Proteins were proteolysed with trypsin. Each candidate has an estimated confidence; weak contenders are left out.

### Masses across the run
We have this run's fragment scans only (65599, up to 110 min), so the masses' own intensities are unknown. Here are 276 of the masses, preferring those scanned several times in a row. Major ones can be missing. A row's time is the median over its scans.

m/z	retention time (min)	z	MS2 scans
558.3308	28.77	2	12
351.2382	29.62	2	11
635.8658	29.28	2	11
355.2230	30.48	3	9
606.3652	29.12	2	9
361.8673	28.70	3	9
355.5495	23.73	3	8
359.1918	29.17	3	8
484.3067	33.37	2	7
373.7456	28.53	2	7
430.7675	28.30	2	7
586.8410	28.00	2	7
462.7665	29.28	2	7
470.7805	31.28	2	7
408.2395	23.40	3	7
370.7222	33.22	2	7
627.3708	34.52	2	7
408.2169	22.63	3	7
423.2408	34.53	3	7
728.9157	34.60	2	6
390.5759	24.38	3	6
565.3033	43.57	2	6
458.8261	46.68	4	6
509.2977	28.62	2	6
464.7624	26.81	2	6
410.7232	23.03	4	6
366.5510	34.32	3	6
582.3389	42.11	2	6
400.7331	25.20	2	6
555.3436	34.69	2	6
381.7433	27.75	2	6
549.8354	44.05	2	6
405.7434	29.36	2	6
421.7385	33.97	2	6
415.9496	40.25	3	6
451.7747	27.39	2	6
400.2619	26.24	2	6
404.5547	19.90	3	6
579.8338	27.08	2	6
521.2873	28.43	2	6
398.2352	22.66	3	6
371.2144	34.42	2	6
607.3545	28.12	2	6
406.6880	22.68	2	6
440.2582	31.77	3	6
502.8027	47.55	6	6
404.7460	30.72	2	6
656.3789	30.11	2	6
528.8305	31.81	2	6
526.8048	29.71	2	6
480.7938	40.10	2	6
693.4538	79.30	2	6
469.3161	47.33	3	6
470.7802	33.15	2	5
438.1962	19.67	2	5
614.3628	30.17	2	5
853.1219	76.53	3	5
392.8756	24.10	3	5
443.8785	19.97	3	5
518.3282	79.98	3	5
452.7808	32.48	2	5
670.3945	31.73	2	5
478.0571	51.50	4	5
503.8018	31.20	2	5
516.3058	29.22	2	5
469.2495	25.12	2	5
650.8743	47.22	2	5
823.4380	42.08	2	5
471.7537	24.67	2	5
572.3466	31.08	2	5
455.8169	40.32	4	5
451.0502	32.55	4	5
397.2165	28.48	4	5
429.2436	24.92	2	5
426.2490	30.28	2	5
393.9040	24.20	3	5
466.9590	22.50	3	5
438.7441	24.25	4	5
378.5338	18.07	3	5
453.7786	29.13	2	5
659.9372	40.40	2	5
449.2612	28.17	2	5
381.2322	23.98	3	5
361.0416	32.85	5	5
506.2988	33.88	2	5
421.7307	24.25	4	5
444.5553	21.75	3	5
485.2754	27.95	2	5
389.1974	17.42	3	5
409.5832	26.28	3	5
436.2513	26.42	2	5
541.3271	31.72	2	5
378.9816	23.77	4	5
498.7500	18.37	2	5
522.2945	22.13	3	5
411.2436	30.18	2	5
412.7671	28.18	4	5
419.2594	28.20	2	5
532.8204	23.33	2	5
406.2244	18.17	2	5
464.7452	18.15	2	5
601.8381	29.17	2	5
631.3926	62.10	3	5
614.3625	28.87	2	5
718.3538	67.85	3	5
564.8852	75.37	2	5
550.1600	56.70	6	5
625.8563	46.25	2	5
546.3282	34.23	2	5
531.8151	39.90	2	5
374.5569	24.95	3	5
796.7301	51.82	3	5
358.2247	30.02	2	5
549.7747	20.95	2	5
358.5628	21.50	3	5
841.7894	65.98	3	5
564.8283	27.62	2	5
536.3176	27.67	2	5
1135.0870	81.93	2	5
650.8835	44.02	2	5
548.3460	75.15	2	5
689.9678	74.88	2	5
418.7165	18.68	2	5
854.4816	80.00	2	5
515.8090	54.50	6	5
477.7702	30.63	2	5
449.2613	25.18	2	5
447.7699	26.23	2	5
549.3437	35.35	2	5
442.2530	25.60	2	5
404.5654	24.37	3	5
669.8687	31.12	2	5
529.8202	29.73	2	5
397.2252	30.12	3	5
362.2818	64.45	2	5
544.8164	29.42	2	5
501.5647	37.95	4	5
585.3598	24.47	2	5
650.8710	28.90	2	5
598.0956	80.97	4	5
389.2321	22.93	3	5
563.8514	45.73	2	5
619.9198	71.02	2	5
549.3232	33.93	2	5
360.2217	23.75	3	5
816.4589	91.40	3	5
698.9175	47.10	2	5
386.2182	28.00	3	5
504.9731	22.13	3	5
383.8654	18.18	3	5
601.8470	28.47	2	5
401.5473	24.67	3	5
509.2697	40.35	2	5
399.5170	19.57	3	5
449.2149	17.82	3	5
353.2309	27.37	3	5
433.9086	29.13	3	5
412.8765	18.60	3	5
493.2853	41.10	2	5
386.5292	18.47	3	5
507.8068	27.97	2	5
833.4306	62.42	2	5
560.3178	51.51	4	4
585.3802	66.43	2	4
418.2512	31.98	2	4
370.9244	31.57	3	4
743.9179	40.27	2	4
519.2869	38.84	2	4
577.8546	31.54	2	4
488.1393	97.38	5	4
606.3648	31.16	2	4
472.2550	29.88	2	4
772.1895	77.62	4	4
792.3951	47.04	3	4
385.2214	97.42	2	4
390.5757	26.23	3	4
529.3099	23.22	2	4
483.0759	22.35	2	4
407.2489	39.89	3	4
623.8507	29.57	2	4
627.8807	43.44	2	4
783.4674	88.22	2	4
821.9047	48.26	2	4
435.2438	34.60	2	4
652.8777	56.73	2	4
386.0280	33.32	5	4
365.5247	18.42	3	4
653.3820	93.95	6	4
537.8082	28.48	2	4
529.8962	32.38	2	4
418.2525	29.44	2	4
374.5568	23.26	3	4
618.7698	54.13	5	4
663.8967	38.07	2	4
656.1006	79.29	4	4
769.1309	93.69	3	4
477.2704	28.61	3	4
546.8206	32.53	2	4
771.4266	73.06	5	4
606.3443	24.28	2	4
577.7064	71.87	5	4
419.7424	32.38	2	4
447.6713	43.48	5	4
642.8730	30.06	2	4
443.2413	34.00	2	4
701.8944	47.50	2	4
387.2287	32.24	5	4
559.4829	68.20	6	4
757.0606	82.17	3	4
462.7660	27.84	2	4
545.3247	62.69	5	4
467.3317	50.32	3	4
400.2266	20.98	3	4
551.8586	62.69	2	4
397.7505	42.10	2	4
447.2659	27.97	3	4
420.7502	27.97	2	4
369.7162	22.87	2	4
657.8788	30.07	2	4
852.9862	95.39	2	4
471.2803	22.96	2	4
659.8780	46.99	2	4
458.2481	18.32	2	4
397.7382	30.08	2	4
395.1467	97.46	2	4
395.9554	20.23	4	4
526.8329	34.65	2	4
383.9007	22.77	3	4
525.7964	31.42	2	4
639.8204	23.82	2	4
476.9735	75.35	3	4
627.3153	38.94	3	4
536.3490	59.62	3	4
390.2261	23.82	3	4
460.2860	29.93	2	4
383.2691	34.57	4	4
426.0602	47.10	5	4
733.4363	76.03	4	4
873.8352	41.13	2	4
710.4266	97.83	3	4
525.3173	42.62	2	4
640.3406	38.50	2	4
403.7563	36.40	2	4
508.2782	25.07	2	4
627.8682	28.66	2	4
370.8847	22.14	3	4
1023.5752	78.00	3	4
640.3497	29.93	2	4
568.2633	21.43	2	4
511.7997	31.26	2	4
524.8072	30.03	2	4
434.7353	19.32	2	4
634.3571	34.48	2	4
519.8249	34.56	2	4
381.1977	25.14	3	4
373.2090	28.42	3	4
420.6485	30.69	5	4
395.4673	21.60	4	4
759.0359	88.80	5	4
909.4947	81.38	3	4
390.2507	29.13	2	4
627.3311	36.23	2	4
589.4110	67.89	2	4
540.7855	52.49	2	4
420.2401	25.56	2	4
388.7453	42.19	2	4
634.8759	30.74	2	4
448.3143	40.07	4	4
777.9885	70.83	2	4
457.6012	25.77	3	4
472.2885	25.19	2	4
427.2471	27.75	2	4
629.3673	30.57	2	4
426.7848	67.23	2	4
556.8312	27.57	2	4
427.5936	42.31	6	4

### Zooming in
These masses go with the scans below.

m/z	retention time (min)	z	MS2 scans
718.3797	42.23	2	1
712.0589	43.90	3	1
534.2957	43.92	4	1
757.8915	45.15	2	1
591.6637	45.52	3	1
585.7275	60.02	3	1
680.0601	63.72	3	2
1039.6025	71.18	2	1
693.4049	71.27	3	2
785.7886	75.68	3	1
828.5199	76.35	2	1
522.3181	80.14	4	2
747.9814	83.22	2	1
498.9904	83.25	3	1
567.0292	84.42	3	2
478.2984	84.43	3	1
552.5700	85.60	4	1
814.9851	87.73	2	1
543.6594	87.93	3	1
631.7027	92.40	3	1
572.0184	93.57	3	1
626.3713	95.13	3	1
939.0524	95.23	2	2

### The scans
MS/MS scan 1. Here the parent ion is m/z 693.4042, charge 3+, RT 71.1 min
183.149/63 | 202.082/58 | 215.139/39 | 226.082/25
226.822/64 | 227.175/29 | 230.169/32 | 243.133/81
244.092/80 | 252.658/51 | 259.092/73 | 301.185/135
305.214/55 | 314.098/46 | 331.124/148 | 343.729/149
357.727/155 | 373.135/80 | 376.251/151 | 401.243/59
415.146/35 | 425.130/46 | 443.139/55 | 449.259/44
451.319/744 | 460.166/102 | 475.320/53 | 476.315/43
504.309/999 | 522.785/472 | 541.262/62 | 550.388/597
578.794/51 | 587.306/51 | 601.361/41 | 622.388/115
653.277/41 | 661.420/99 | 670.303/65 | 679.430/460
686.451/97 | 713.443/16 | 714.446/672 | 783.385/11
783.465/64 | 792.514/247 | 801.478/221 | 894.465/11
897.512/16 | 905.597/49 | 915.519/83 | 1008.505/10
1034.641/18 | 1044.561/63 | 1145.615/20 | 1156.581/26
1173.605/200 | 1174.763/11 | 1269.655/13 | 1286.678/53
Peptide: [TMTpro]-AQPISNEELLEVK[TMTpro] [very strong, 99%]
Labelled peaks:
* 202.082 = internal SN
* 215.139 = internal EL-CO
* 226.082 = internal NE-H2O
* 227.175 = internal LL
* 243.133 = internal EL
* 244.092 = internal NE
* 259.092 = internal EE
* 305.214 = cleaved tag
* 331.124 = internal SNE
* 373.135 = internal NEE
* 376.251 = b1
* 451.319 = y1
* 460.166 = internal SNEE
* 476.315 = a2
* 504.309 = b2
* 541.262 = internal PISNE
* 550.388 = y2
* 601.361 = b3
* 661.420 = y3-H2O
* 670.303 = internal PISNEE
* 679.430 = y3
* 686.451 = a4
* 714.446 = b4
* 783.465 = b5-H2O
* 792.514 = y4
* 801.478 = b5
* 897.512 = b6-H2O
* 905.597 = y5
* 915.519 = b6
* 1034.641 = y6
* 1044.561 = b7
* 1145.615 = a8
* 1156.581 = b8-NH3
* 1173.605 = b8
* 1269.655 = b9-NH3
* 1286.678 = b9

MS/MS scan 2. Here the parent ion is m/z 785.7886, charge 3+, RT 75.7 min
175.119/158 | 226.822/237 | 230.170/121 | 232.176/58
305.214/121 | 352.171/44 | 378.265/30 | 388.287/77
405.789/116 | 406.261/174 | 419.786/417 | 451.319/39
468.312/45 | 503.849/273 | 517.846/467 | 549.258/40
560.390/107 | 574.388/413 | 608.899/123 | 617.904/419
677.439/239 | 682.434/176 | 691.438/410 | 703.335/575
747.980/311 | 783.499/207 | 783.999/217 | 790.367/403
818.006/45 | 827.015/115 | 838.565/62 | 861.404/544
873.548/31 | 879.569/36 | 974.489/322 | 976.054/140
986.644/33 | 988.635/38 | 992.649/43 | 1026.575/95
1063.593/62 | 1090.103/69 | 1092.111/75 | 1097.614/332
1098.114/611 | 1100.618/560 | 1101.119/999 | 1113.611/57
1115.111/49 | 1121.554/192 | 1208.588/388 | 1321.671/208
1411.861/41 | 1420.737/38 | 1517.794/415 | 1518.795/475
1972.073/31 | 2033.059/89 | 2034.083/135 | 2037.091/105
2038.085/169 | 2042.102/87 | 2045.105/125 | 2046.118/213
Peptide: [TMTpro]-TK[TMTpro]PVLSFLASPGGTSER [very strong, 99%]
Labelled peaks:
* 175.119 = y1
* 305.214 = cleaved tag
* 352.171 = y7^2+
* 378.265 = a1
* 406.261 = b1
* 419.786 = b2^2+
* 468.312 = b3^2+
* 517.846 = b4^2+
* 549.258 = y5
* 574.388 = b5^2+
* 608.899 = b6-H2O^2+
* 617.904 = b6^2+
* 682.434 = b7-H2O^2+
* 691.438 = b7^2+
* 703.335 = y7
* 747.980 = b8^2+
* 783.499 = b9^2+
* 783.999 = b9^2+ isotope
* 790.367 = y8
* 818.006 = b10-H2O^2+
* 827.015 = b10^2+
* 838.565 = b2
* 861.404 = y9
* 974.489 = y10
* 1121.554 = y11
* 1208.588 = y12
* 1321.671 = y13
* 1420.737 = y14
* 1517.794 = y15
* 1518.795 = y15 isotope

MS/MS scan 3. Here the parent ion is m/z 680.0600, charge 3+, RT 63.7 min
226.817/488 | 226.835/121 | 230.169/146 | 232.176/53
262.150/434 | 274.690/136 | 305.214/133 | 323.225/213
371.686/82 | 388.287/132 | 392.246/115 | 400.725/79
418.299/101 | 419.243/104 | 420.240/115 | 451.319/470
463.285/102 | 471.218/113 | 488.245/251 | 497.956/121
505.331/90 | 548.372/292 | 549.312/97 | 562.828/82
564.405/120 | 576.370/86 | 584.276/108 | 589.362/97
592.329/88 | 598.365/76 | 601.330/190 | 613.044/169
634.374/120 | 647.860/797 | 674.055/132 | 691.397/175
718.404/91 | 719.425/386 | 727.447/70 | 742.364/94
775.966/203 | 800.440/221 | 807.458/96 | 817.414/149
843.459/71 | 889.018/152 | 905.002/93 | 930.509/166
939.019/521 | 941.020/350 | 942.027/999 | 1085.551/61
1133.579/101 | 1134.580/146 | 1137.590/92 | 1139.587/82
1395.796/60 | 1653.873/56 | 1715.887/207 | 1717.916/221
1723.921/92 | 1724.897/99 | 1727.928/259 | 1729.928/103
Peptide: [TMTpro]-SIEEK[TMTpro]IEIPESR [very strong, 99%]
Labelled peaks:
* 262.150 = y2
* 305.214 = cleaved tag
* 392.246 = b1
* 471.218 = y4-NH3
* 488.245 = y4
* 505.331 = b2
* 589.362 = b5-H2O^2+
* 598.365 = b5^2+
* 601.330 = y5
* 634.374 = b3
* 674.055 = prec-H2O^3+
* 691.397 = internal EEK[TMTpro]
* 719.425 = b7^2+
* 775.966 = b8^2+
* 843.459 = y7
* 889.018 = b10^2+

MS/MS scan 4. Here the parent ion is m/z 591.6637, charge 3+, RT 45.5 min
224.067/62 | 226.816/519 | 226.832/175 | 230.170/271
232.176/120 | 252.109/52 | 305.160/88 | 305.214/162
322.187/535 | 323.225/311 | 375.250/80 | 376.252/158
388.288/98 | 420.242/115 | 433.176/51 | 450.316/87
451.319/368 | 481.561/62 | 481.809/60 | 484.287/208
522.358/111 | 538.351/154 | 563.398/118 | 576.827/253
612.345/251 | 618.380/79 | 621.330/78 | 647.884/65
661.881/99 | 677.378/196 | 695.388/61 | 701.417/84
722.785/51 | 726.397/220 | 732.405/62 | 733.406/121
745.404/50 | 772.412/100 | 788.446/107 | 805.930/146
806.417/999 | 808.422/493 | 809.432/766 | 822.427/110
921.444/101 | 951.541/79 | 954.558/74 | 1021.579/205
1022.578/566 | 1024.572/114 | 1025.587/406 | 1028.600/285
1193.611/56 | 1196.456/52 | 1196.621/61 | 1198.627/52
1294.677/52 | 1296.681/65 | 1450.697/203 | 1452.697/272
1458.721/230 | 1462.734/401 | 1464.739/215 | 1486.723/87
Peptide: [TMTpro]-DK[TMTpro]DGQAVEFR [very strong, 99%]
Labelled peaks:
* 305.160 = y2-NH3
* 305.214 = cleaved tag
* 322.187 = y2
* 420.242 = b1
* 484.287 = b3^2+
* 576.827 = b5^2+
* 612.345 = b6^2+
* 621.330 = y5
* 661.881 = b7^2+
* 677.378 = y9^2+
* 726.397 = b8^2+
* 806.417 = y7
* 921.444 = y8
* 1024.572 = b4

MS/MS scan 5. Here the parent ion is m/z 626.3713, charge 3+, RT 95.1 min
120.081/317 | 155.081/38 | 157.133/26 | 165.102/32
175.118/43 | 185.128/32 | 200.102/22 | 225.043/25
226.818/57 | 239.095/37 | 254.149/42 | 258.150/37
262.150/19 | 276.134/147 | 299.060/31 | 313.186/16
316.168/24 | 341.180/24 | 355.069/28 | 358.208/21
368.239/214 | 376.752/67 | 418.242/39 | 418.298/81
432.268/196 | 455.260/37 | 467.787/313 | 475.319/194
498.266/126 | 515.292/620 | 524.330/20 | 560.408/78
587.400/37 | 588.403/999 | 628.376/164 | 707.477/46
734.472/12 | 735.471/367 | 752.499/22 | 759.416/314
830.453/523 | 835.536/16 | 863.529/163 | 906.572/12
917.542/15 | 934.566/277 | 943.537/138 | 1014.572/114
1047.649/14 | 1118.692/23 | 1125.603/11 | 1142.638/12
Peptide: [TMTpro]-LGLFQAIAMIPGVSR [very strong, 99%]
Labelled peaks:
* 120.081 = Imm-F
* 155.081 = internal PG
* 157.133 = internal AI-CO
* 175.118 = y1
* 185.128 = internal AI
* 200.102 = internal QA
* 254.149 = internal PGV
* 258.150 = y5^2+
* 262.150 = y2
* 276.134 = internal FQ
* 313.186 = internal QAI
* 316.168 = internal IAM
* 341.180 = internal PGVS
* 418.242 = y4
* 418.298 = b1
* 475.319 = b2
* 498.266 = y5-NH3
* 515.292 = y5
* 560.408 = a3
* 588.403 = b3
* 628.376 = y6
* 707.477 = a4
* 735.471 = b4
* 759.416 = y7
* 830.453 = y8
* 835.536 = a5
* 863.529 = b5
* 906.572 = a6
* 917.542 = b6-NH3
* 934.566 = b6
* 943.537 = y9
* 1014.572 = y10
* 1047.649 = b7
* 1118.692 = b8
* 1125.603 = y11-NH3
* 1142.638 = y11

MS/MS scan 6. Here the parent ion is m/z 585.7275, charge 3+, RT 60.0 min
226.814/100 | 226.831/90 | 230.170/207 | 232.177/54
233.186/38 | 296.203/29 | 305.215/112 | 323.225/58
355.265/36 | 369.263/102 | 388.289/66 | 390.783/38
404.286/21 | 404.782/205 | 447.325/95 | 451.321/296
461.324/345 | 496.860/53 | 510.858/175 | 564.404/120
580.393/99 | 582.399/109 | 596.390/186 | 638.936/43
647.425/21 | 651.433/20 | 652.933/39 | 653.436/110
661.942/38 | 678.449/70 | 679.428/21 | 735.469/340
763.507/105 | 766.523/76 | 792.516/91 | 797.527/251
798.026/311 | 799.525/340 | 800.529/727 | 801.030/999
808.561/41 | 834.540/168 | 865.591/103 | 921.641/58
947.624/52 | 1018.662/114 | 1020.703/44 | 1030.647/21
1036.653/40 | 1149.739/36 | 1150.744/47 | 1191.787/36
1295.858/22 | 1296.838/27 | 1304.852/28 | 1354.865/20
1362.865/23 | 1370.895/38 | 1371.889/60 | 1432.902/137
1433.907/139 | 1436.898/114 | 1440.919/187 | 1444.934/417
Peptide: [TMTpro]-K[TMTpro]ALVGNLK[TMTpro] [very strong, 99%]
Labelled peaks:
* 305.215 = cleaved tag
* 369.263 = b1^2+
* 404.782 = b2^2+
* 451.321 = y1
* 461.324 = b3^2+
* 510.858 = b4^2+
* 564.404 = y2
* 596.390 = b6^2+
* 652.933 = b7^2+
* 678.449 = y3
* 735.469 = y4
* 808.561 = b2
* 834.540 = y5
* 921.641 = b3
* 947.624 = y6
* 1018.662 = y7
* 1020.703 = b4
* 1304.852 = b7

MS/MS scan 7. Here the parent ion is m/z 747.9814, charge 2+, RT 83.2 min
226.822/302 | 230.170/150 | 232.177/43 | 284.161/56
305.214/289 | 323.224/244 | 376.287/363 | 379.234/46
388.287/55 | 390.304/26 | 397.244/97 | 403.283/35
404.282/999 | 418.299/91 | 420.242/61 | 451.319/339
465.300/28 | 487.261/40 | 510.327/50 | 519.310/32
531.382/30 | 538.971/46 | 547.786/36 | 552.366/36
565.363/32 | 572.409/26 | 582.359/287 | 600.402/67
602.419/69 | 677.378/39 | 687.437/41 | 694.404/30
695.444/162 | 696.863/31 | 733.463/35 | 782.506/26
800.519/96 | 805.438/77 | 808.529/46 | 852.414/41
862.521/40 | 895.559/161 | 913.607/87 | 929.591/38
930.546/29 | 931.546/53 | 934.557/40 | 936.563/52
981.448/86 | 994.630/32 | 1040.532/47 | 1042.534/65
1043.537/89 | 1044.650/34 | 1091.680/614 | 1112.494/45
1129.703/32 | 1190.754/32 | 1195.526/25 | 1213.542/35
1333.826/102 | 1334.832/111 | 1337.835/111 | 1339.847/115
Peptide: [TMTpro]-VPVSLIMK[TMTpro] [very strong, 99%]
Labelled peaks:
* 284.161 = internal PVS
* 305.214 = cleaved tag
* 376.287 = a1
* 397.244 = internal PVSL
* 404.282 = b1
* 451.319 = y1
* 510.327 = internal PVSLI
* 572.409 = a3
* 582.359 = y2
* 600.402 = b3
* 687.437 = b4
* 695.444 = y3
* 782.506 = b5-H2O
* 800.519 = b5
* 808.529 = y4
* 895.559 = y5
* 913.607 = b6
* 994.630 = y6
* 1044.650 = b7
* 1091.680 = y7

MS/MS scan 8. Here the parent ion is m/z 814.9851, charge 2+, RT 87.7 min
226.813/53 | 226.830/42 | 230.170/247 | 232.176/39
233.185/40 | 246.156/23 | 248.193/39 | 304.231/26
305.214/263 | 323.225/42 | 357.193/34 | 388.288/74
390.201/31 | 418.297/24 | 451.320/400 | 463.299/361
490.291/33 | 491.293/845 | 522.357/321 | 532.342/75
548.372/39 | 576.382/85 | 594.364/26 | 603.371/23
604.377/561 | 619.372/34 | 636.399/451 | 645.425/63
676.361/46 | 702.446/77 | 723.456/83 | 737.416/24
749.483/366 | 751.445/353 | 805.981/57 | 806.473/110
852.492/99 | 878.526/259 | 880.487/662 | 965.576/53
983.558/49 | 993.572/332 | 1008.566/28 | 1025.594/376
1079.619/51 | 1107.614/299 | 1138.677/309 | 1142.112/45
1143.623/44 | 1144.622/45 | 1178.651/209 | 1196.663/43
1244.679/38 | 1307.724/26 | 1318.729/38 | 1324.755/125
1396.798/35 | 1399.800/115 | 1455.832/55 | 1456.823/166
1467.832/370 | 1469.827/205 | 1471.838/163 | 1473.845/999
Peptide: [TMTpro]-WLFELNAK[TMTpro] [very strong, 99%]
Labelled peaks:
* 305.214 = cleaved tag
* 390.201 = internal LFE
* 451.320 = y1
* 463.299 = a1
* 491.293 = b1
* 522.357 = y2
* 576.382 = a2
* 604.377 = b2
* 619.372 = y3-NH3
* 636.399 = y3
* 723.456 = a3
* 749.483 = y4
* 751.445 = b3
* 805.981 = prec-H2O^2+
* 806.473 = prec-NH3^2+
* 852.492 = a4
* 878.526 = y5
* 880.487 = b4
* 965.576 = a5
* 993.572 = b5
* 1008.566 = y6-NH3
* 1025.594 = y6
* 1079.619 = a6
* 1107.614 = b6
* 1138.677 = y7
* 1178.651 = b7

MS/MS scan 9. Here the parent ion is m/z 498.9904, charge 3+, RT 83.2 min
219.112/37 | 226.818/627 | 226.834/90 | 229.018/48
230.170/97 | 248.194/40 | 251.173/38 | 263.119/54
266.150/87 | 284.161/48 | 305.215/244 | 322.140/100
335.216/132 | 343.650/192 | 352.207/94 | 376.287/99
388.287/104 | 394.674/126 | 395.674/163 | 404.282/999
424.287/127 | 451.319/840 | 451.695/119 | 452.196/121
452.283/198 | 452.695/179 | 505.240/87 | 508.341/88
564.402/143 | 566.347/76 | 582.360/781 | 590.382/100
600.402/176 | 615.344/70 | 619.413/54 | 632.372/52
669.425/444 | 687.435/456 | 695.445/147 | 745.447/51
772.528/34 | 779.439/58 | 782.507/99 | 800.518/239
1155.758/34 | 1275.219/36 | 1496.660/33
Same neutral mass as scan 7, at another charge and at about the same time. Recurring here: scan 7's b1, b3, b4, b5, y1, y2 and y3.
Peptide: [TMTpro]-VPVSLIMK[TMTpro] [very strong, 99%]
Labelled peaks:
* 266.150 = internal PVS-H2O
* 284.161 = internal PVS
* 305.215 = cleaved tag
* 376.287 = a1
* 404.282 = b1
* 451.319 = y1
* 582.360 = y2
* 600.402 = b3
* 669.425 = b4-H2O
* 687.435 = b4
* 695.445 = y3
* 772.528 = a5
* 782.507 = b5-H2O
* 800.518 = b5

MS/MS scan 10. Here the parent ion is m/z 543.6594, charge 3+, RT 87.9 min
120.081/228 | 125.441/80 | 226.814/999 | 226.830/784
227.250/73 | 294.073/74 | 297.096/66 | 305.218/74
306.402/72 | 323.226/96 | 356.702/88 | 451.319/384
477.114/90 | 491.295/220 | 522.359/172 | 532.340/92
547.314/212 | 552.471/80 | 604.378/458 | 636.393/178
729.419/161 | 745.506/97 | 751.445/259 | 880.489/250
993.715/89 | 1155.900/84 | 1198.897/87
The same neutral mass as scan 8, in a different charge state and at about the same time. Shared peaks include that scan's b1, b2, b3, b4, y1, y2 and y3.
Peptide: [TMTpro]-WLFELNAK[TMTpro] [very strong, 99%]
Labelled peaks:
* 120.081 = Imm-F
* 451.319 = y1
* 491.295 = b1
* 522.359 = y2
* 604.378 = b2
* 636.393 = y3
* 751.445 = b3
* 880.489 = b4

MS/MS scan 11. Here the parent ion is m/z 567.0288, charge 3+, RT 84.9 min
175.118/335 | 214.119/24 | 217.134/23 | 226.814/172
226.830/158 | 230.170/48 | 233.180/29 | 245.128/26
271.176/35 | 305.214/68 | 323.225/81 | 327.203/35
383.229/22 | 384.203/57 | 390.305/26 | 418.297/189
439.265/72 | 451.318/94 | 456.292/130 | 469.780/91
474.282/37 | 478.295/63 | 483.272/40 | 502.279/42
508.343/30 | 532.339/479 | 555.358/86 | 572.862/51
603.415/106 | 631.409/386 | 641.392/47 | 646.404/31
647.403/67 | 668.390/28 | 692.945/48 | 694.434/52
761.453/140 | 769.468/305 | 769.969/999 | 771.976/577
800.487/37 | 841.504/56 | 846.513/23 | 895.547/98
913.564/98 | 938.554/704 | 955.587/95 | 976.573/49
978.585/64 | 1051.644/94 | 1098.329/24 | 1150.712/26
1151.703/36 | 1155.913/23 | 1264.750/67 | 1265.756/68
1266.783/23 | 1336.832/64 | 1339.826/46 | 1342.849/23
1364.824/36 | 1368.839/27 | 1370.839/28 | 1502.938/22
Peptide: [TMTpro]-LNVIPFRVPALR [strong, 95%]
Labelled peaks:
* 175.118 = y1
* 214.119 = internal NV
* 217.134 = internal PF-CO
* 245.128 = internal PF
* 271.176 = y2-NH3
* 305.214 = cleaved tag
* 327.203 = internal NVI
* 390.305 = a1
* 418.297 = b1
* 439.265 = y4-NH3
* 456.292 = y4
* 469.780 = y8-NH3^2+
* 478.295 = y8^2+
* 532.339 = b2
* 555.358 = y5
* 572.862 = b7^2+
* 603.415 = a3
* 631.409 = b3
* 641.392 = y11^2+
* 668.390 = internal PFRVPA
* 694.434 = y6-NH3
* 841.504 = y7-NH3
* 938.554 = y8-NH3
* 955.587 = y8
* 1051.644 = y9-NH3
* 1150.712 = y10-NH3
* 1264.750 = y11-NH3
* 1265.756 = y11-NH3 isotope

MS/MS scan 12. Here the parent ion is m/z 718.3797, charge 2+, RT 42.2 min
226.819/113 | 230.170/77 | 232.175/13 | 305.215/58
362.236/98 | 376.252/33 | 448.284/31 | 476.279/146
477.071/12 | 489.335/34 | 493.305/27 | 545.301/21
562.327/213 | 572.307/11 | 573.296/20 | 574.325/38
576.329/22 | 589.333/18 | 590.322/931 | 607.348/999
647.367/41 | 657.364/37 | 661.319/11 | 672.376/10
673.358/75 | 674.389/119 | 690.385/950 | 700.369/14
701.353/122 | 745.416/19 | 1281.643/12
Peptide: no peptide assigned

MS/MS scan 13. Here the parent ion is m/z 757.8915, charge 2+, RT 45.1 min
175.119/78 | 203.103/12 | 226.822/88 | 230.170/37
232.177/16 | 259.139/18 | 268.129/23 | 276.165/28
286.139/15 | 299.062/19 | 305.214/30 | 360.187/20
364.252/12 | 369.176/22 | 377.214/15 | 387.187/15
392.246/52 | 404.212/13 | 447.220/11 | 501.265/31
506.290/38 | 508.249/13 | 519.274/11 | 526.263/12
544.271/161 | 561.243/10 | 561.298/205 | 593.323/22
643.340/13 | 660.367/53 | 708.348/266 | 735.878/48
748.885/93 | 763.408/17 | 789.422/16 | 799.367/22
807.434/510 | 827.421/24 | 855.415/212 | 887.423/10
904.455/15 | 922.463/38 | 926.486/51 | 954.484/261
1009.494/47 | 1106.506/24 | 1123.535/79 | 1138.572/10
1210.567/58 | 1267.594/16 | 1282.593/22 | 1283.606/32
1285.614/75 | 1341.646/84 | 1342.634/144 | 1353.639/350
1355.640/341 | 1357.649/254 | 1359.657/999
Peptide: [TMTpro]-SNSDFVPSTTR [very strong, 99%]
Labelled peaks:
* 175.119 = y1
* 203.103 = internal TT
* 259.139 = y2-NH3
* 268.129 = internal PST-H2O
* 276.165 = y2
* 286.139 = internal PST
* 305.214 = cleaved tag
* 360.187 = y3-NH3
* 364.252 = a1
* 377.214 = y3
* 387.187 = internal PSTT
* 392.246 = b1
* 447.220 = y4-NH3
* 506.290 = b2
* 544.271 = y5-NH3
* 561.298 = y5
* 593.323 = b3
* 643.340 = y6-NH3
* 660.367 = y6
* 708.348 = b4
* 748.885 = prec-H2O^2+
* 789.422 = y7-H2O
* 807.434 = y7
* 827.421 = a5
* 855.415 = b5
* 904.455 = y8-H2O
* 922.463 = y8
* 926.486 = a6
* 954.484 = b6
* 1009.494 = y9
* 1106.506 = y10-NH3
* 1123.535 = y10
* 1138.572 = b8

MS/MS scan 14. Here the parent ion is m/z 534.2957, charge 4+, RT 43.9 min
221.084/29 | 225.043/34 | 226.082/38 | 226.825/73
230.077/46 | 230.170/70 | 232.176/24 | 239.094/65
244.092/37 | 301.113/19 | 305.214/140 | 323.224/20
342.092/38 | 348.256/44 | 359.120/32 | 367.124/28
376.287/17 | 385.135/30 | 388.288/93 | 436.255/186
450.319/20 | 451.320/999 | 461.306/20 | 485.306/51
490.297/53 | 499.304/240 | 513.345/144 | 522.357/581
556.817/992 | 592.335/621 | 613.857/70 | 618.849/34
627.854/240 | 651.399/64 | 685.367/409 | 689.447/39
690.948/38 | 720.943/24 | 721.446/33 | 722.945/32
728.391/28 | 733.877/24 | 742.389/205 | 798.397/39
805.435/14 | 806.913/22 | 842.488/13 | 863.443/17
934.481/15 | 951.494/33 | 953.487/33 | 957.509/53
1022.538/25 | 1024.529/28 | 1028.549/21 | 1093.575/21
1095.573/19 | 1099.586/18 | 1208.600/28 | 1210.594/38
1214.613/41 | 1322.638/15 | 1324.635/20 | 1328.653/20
Peptide: [TMTpro]-MEK[TMTpro]DAADNEAK[TMTpro] [very strong, 99%]
Labelled peaks:
* 226.082 = internal NE-H2O
* 230.077 = internal DN
* 244.092 = internal NE
* 301.113 = internal ADN
* 305.214 = cleaved tag
* 359.120 = internal DNE
* 436.255 = b1
* 451.320 = y1
* 490.297 = b3-H2O^2+
* 499.304 = b3^2+
* 522.357 = y2
* 556.817 = b4^2+
* 592.335 = b5^2+
* 618.849 = b6-H2O^2+
* 627.854 = b6^2+
* 651.399 = y3
* 685.367 = b7^2+
* 733.877 = b8-NH3^2+
* 742.389 = b8^2+
* 798.397 = b9-NH3^2+
* 806.913 = b9^2+
* 863.443 = y5-NH3
* 934.481 = y6-NH3
* 1022.538 = y7

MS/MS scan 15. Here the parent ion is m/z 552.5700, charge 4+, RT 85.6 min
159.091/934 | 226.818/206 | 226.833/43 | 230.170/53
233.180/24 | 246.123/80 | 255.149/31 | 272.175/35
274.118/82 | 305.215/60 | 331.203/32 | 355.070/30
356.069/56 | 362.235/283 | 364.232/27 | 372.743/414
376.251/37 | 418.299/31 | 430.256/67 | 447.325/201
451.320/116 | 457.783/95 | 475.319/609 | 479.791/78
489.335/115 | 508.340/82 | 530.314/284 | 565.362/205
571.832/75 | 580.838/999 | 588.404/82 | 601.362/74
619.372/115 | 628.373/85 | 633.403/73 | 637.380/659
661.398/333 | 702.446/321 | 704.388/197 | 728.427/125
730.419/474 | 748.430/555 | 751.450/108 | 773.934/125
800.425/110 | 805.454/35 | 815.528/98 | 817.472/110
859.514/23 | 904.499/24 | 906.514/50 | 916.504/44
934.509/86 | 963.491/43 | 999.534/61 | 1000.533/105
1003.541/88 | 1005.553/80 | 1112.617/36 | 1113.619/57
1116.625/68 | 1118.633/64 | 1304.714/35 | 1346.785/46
Peptide: [TMTpro]-GIWSWLTTVDHK[TMTpro]R [moderate, 65%] / [TMTpro]-GLWSWLTTVDHK[TMTpro]R [very weak, 35%]
Labelled peaks (best match):
* 159.091 = Imm-W
* 246.123 = internal WS-CO
* 274.118 = internal WS
* 305.215 = cleaved tag
* 362.235 = b1
* 364.232 = y3-NH3^2+
* 372.743 = y3^2+
* 430.256 = y4^2+
* 447.325 = a2
* 475.319 = b2
* 479.791 = y5^2+
* 530.314 = y6^2+
* 571.832 = y7-H2O^2+
* 580.838 = y7^2+
* 628.373 = y8-H2O^2+
* 633.403 = a3
* 637.380 = y8^2+
* 661.398 = b3
* 730.419 = y9^2+
* 748.430 = b4
* 773.934 = y10^2+
* 859.514 = y4
* 906.514 = a5
* 916.504 = b5-H2O
* 934.509 = b5

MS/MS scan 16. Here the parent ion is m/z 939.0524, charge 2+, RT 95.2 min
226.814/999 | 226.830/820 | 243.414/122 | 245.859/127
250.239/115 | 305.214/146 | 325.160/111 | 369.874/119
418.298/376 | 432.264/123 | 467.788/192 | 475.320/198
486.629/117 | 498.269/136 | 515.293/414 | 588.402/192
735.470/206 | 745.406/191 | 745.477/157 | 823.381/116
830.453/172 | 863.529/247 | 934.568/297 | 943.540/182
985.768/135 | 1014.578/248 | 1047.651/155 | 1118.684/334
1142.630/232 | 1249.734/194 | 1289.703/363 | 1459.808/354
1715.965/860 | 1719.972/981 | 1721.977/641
The same neutral mass as scan 5, in a different charge state and at about the same time. Shared peaks include that scan's b6, b7, b8, y5, y8, y9, y10 and y11.
Peptide: [TMTpro]-LGLFQAIAMIPGVSR [very strong, 99%]
Labelled peaks:
* 305.214 = cleaved tag
* 418.298 = b1
* 475.320 = b2
* 498.269 = y5-NH3
* 515.293 = y5
* 588.402 = b3
* 735.470 = b4
* 830.453 = y8
* 863.529 = b5
* 934.568 = b6
* 943.540 = y9
* 1014.578 = y10
* 1047.651 = b7
* 1118.684 = b8
* 1142.630 = y11
* 1249.734 = b9
* 1289.703 = y12
* 1459.808 = y14

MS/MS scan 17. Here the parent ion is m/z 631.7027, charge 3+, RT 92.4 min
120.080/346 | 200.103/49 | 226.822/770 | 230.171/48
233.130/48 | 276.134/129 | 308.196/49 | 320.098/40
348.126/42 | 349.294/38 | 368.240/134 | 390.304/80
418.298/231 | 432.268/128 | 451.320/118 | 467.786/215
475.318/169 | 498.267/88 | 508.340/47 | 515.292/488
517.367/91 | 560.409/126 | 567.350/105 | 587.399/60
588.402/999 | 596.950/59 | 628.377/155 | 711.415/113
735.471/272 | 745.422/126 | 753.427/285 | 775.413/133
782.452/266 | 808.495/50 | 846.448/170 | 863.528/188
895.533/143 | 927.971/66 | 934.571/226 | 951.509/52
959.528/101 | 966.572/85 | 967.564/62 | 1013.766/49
Against scan 5, the neutral mass is about 15.99 Da heavier. The peaks in common include that scan's b1, b2, b3, b4, b5, b6, y5 and y6. Moved by the same mass: that scan's y7 to 775.413, y8 to 846.448, y9 to 959.528.
Peptide: [TMTpro]-LGLFQAIAM[Oxidation]IPGVSR [very strong, 99%]
Labelled peaks:
* 120.080 = Imm-F
* 200.103 = internal QA
* 276.134 = internal FQ
* 390.304 = a1
* 418.298 = b1
* 475.318 = b2
* 498.267 = y5-NH3
* 515.292 = y5
* 560.409 = a3
* 588.402 = b3
* 628.377 = y6
* 711.415 = y7-CH4SO
* 735.471 = b4
* 775.413 = y7
* 782.452 = y8-CH4SO
* 846.448 = y8
* 863.528 = b5
* 895.533 = y9-CH4SO
* 934.571 = b6
* 959.528 = y9
* 966.572 = y10-CH4SO

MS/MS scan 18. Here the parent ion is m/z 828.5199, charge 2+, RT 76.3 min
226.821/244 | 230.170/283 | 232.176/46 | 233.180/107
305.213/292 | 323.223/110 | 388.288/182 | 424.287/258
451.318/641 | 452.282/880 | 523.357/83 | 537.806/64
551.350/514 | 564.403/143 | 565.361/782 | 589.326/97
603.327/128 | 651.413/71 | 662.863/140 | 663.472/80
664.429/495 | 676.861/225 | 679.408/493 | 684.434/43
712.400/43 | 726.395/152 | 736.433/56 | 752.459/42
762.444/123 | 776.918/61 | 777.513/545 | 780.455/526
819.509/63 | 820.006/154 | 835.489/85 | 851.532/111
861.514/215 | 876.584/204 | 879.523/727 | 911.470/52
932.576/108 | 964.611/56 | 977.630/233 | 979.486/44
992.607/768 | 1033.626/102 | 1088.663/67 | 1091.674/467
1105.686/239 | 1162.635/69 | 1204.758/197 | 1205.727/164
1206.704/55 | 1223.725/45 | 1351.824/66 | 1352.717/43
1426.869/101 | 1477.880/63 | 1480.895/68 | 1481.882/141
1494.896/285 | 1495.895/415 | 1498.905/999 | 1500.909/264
Peptide: [TMTpro]-FVQTVLVNK[TMTpro] [very strong, 99%]
Labelled peaks:
* 305.213 = cleaved tag
* 424.287 = a1
* 451.318 = y1
* 452.282 = b1
* 523.357 = a2
* 551.350 = b2
* 565.361 = y2
* 651.413 = a3
* 664.429 = y3
* 679.408 = b3
* 752.459 = a4
* 762.444 = b4-H2O
* 777.513 = y4
* 780.455 = b4
* 819.509 = prec-H2O^2+
* 820.006 = prec-NH3^2+
* 851.532 = a5
* 861.514 = b5-H2O
* 876.584 = y5
* 879.523 = b5
* 964.611 = a6
* 977.630 = y6
* 992.607 = b6
* 1088.663 = y7-NH3
* 1091.674 = b7
* 1105.686 = y7
* 1204.758 = y8
* 1205.727 = b8

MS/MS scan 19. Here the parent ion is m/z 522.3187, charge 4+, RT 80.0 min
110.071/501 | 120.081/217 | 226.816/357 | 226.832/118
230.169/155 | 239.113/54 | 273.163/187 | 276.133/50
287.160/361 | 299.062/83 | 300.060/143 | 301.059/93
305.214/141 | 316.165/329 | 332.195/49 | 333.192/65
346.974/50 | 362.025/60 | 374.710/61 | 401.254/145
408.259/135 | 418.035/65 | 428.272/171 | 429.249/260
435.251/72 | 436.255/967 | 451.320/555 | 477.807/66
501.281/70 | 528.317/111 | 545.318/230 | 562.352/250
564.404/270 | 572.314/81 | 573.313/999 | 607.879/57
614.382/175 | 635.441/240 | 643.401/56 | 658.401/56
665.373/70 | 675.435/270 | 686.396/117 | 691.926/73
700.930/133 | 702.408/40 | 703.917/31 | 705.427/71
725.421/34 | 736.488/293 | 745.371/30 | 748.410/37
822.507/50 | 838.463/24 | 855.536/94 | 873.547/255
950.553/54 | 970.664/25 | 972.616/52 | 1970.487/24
Peptide: [TMTpro]-MHIPAFLVHTALK[TMTpro] [very strong, 99%]
Labelled peaks:
* 110.071 = Imm-H
* 120.081 = Imm-F
* 239.113 = internal HT
* 287.160 = b2^2+
* 305.214 = cleaved tag
* 316.165 = internal PAF
* 332.195 = internal AFL
* 408.259 = a1
* 428.272 = y5-H2O^2+
* 429.249 = internal IPAF
* 436.255 = b1
* 451.320 = y1
* 477.807 = y6-H2O^2+
* 501.281 = b6^2+
* 528.317 = internal PAFLV
* 545.318 = a2
* 564.404 = y2
* 573.313 = b2
* 607.879 = y8-H2O^2+
* 635.441 = y3
* 643.401 = y9-H2O^2+
* 658.401 = a3
* 665.373 = internal PAFLVH
* 686.396 = b3
* 691.926 = y10-H2O^2+
* 700.930 = y10^2+
* 736.488 = y4
* 855.536 = y5-H2O
* 873.547 = y5
* 972.616 = y6

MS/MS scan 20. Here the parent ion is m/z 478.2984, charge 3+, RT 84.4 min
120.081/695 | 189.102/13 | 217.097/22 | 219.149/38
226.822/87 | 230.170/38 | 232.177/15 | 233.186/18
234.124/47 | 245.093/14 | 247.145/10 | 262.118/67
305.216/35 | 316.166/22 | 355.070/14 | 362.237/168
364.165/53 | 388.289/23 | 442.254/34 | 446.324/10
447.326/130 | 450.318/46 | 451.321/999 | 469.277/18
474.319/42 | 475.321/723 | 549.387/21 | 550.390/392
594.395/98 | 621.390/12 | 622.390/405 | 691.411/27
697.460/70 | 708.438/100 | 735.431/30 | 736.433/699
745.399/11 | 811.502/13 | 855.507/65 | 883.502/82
Peptide: [TMTpro]-GLFNFVK[TMTpro] [very strong, 99%]
Labelled peaks:
* 120.081 = Imm-F
* 219.149 = internal FV-CO
* 234.124 = internal FN-CO
* 247.145 = internal FV
* 262.118 = internal FN
* 305.216 = cleaved tag
* 362.237 = b1
* 447.326 = a2
* 451.321 = y1
* 475.321 = b2
* 550.390 = y2
* 594.395 = a3
* 622.390 = b3
* 697.460 = y3
* 708.438 = a4
* 736.433 = b4
* 811.502 = y4
* 855.507 = a5
* 883.502 = b5

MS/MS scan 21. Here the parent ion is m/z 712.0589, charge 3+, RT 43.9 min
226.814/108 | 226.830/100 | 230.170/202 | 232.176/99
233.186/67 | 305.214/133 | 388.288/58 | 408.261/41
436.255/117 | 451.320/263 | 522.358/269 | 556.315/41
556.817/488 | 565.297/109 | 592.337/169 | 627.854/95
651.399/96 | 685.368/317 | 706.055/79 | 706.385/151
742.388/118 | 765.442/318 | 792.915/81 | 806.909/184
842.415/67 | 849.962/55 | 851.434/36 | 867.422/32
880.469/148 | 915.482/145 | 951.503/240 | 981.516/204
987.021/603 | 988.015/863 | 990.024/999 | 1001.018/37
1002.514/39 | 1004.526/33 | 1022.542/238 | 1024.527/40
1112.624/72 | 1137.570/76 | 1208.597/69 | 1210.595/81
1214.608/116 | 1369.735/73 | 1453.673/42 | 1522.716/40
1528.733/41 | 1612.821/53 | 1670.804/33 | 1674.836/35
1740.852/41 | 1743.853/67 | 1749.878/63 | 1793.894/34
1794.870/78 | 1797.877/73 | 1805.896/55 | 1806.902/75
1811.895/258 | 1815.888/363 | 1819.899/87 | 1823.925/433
Same neutral mass as scan 14, in a different charge state and at about the same time. Recurring here: that scan's b6^2+, b7^2+, b8^2+, b9^2+, y1, y2, y3 and y7.
Peptide: [TMTpro]-MEK[TMTpro]DAADNEAK[TMTpro] [very strong, 99%]
Labelled peaks:
* 305.214 = cleaved tag
* 408.261 = a1
* 436.255 = b1
* 451.320 = y1
* 522.358 = y2
* 556.817 = b4^2+
* 565.297 = b2
* 592.337 = b5^2+
* 627.854 = b6^2+
* 651.399 = y3
* 685.368 = b7^2+
* 706.055 = prec-H2O^3+
* 706.385 = prec-NH3^3+
* 742.388 = b8^2+
* 765.442 = y4
* 806.909 = b9^2+
* 849.962 = y10^2+
* 880.469 = y5
* 951.503 = y6
* 1004.526 = y7-H2O
* 1022.542 = y7
* 1112.624 = b4
* 1137.570 = y8
* 1369.735 = b7
* 1612.821 = b9

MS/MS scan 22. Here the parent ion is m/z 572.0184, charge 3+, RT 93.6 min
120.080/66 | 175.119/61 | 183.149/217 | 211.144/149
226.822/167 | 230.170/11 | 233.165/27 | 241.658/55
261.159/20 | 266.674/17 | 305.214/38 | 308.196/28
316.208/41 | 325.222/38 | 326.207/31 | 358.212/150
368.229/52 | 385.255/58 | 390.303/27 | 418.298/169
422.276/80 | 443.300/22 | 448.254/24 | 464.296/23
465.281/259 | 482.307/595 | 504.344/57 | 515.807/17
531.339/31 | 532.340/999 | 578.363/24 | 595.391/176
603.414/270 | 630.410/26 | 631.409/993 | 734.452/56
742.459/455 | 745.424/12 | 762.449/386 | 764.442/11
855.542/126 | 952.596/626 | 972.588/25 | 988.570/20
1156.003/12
Peptide: [TMTpro]-LNVMPIFLPPLR [very strong, 99%]
Labelled peaks:
* 120.080 = Imm-F
* 175.119 = y1
* 183.149 = internal PI-CO
* 211.144 = internal PI
* 233.165 = internal IF-CO
* 241.658 = y4^2+
* 261.159 = internal IF
* 305.214 = cleaved tag
* 308.196 = internal LPP
* 358.212 = internal PIF
* 368.229 = y3-NH3
* 385.255 = y3
* 390.303 = a1
* 418.298 = b1
* 464.296 = y4-H2O
* 465.281 = y4-NH3
* 482.307 = y4
* 504.344 = a2
* 532.340 = b2
* 578.363 = y5-NH3
* 595.391 = y5
* 603.414 = a3
* 631.409 = b3
* 734.452 = a4
* 742.459 = y6
* 745.424 = b4-NH3
* 762.449 = b4
* 855.542 = y7
* 952.596 = y8
* 972.588 = b6

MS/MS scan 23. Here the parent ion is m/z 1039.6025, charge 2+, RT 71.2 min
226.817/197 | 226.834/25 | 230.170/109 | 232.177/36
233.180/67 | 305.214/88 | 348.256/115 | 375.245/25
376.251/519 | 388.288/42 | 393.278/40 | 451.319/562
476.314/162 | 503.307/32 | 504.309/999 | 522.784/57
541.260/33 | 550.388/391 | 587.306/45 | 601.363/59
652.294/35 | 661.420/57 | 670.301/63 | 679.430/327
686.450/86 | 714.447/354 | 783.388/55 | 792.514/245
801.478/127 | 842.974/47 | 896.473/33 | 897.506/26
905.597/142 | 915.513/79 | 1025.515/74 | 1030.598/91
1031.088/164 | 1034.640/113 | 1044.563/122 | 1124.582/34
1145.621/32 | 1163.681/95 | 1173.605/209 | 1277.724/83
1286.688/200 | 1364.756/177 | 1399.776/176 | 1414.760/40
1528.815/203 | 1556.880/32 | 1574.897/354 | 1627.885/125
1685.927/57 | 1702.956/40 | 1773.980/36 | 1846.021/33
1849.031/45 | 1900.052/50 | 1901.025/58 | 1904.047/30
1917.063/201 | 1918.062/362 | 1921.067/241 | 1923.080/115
The same neutral mass as scan 1, in a different charge state and at about the same time. Shared peaks include scan 1's b8, b9, y1, y2, y3, y4, y5 and y6.
Peptide: [TMTpro]-AQPISNEELLEVK[TMTpro] [very strong, 99%]
Labelled peaks:
* 305.214 = cleaved tag
* 348.256 = a1
* 376.251 = b1
* 451.319 = y1
* 476.314 = a2
* 504.309 = b2
* 541.260 = internal PISNE
* 550.388 = y2
* 601.363 = b3
* 661.420 = y3-H2O
* 670.301 = internal PISNEE
* 679.430 = y3
* 686.450 = a4
* 714.447 = b4
* 792.514 = y4
* 801.478 = b5
* 842.974 = y12-H2O^2+
* 897.506 = b6-H2O
* 905.597 = y5
* 915.513 = b6
* 1030.598 = prec-H2O^2+
* 1031.088 = prec-NH3^2+
* 1034.640 = y6
* 1044.563 = b7
* 1163.681 = y7
* 1173.605 = b8
* 1277.724 = y8
* 1286.688 = b9
* 1364.756 = y9
* 1399.776 = b10
* 1528.815 = b11
* 1556.880 = y11-H2O
* 1574.897 = y11
* 1627.885 = b12
* 1685.927 = y12-NH3
* 1702.956 = y12

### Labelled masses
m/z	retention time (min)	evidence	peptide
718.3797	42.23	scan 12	no label
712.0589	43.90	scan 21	[TMTpro]-MEK[TMTpro]DAADNEAK[TMTpro]
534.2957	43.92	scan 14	[TMTpro]-MEK[TMTpro]DAADNEAK[TMTpro]
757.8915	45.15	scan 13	[TMTpro]-SNSDFVPSTTR
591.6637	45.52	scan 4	[TMTpro]-DK[TMTpro]DGQAVEFR
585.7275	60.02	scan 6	[TMTpro]-K[TMTpro]ALVGNLK[TMTpro]
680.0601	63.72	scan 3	[TMTpro]-SIEEK[TMTpro]IEIPESR
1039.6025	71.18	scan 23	[TMTpro]-AQPISNEELLEVK[TMTpro]
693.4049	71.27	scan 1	[TMTpro]-AQPISNEELLEVK[TMTpro]
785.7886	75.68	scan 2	[TMTpro]-TK[TMTpro]PVLSFLASPGGTSER
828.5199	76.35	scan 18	[TMTpro]-FVQTVLVNK[TMTpro]
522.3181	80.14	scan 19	[TMTpro]-MHIPAFLVHTALK[TMTpro]
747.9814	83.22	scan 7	[TMTpro]-VPVSLIMK[TMTpro]
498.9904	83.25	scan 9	[TMTpro]-VPVSLIMK[TMTpro]
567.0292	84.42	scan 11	[TMTpro]-LNVIPFRVPALR
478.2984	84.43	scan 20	[TMTpro]-GLFNFVK[TMTpro]
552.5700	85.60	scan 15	[TMTpro]-GIWSWLTTVDHK[TMTpro]R (I or L uncertain)
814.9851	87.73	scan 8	[TMTpro]-WLFELNAK[TMTpro]
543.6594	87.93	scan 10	[TMTpro]-WLFELNAK[TMTpro]
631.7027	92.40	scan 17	[TMTpro]-LGLFQAIAM[Oxidation]IPGVSR
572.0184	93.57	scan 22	[TMTpro]-LNVMPIFLPPLR
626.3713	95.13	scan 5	[TMTpro]-LGLFQAIAMIPGVSR
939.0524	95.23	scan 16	[TMTpro]-LGLFQAIAMIPGVSR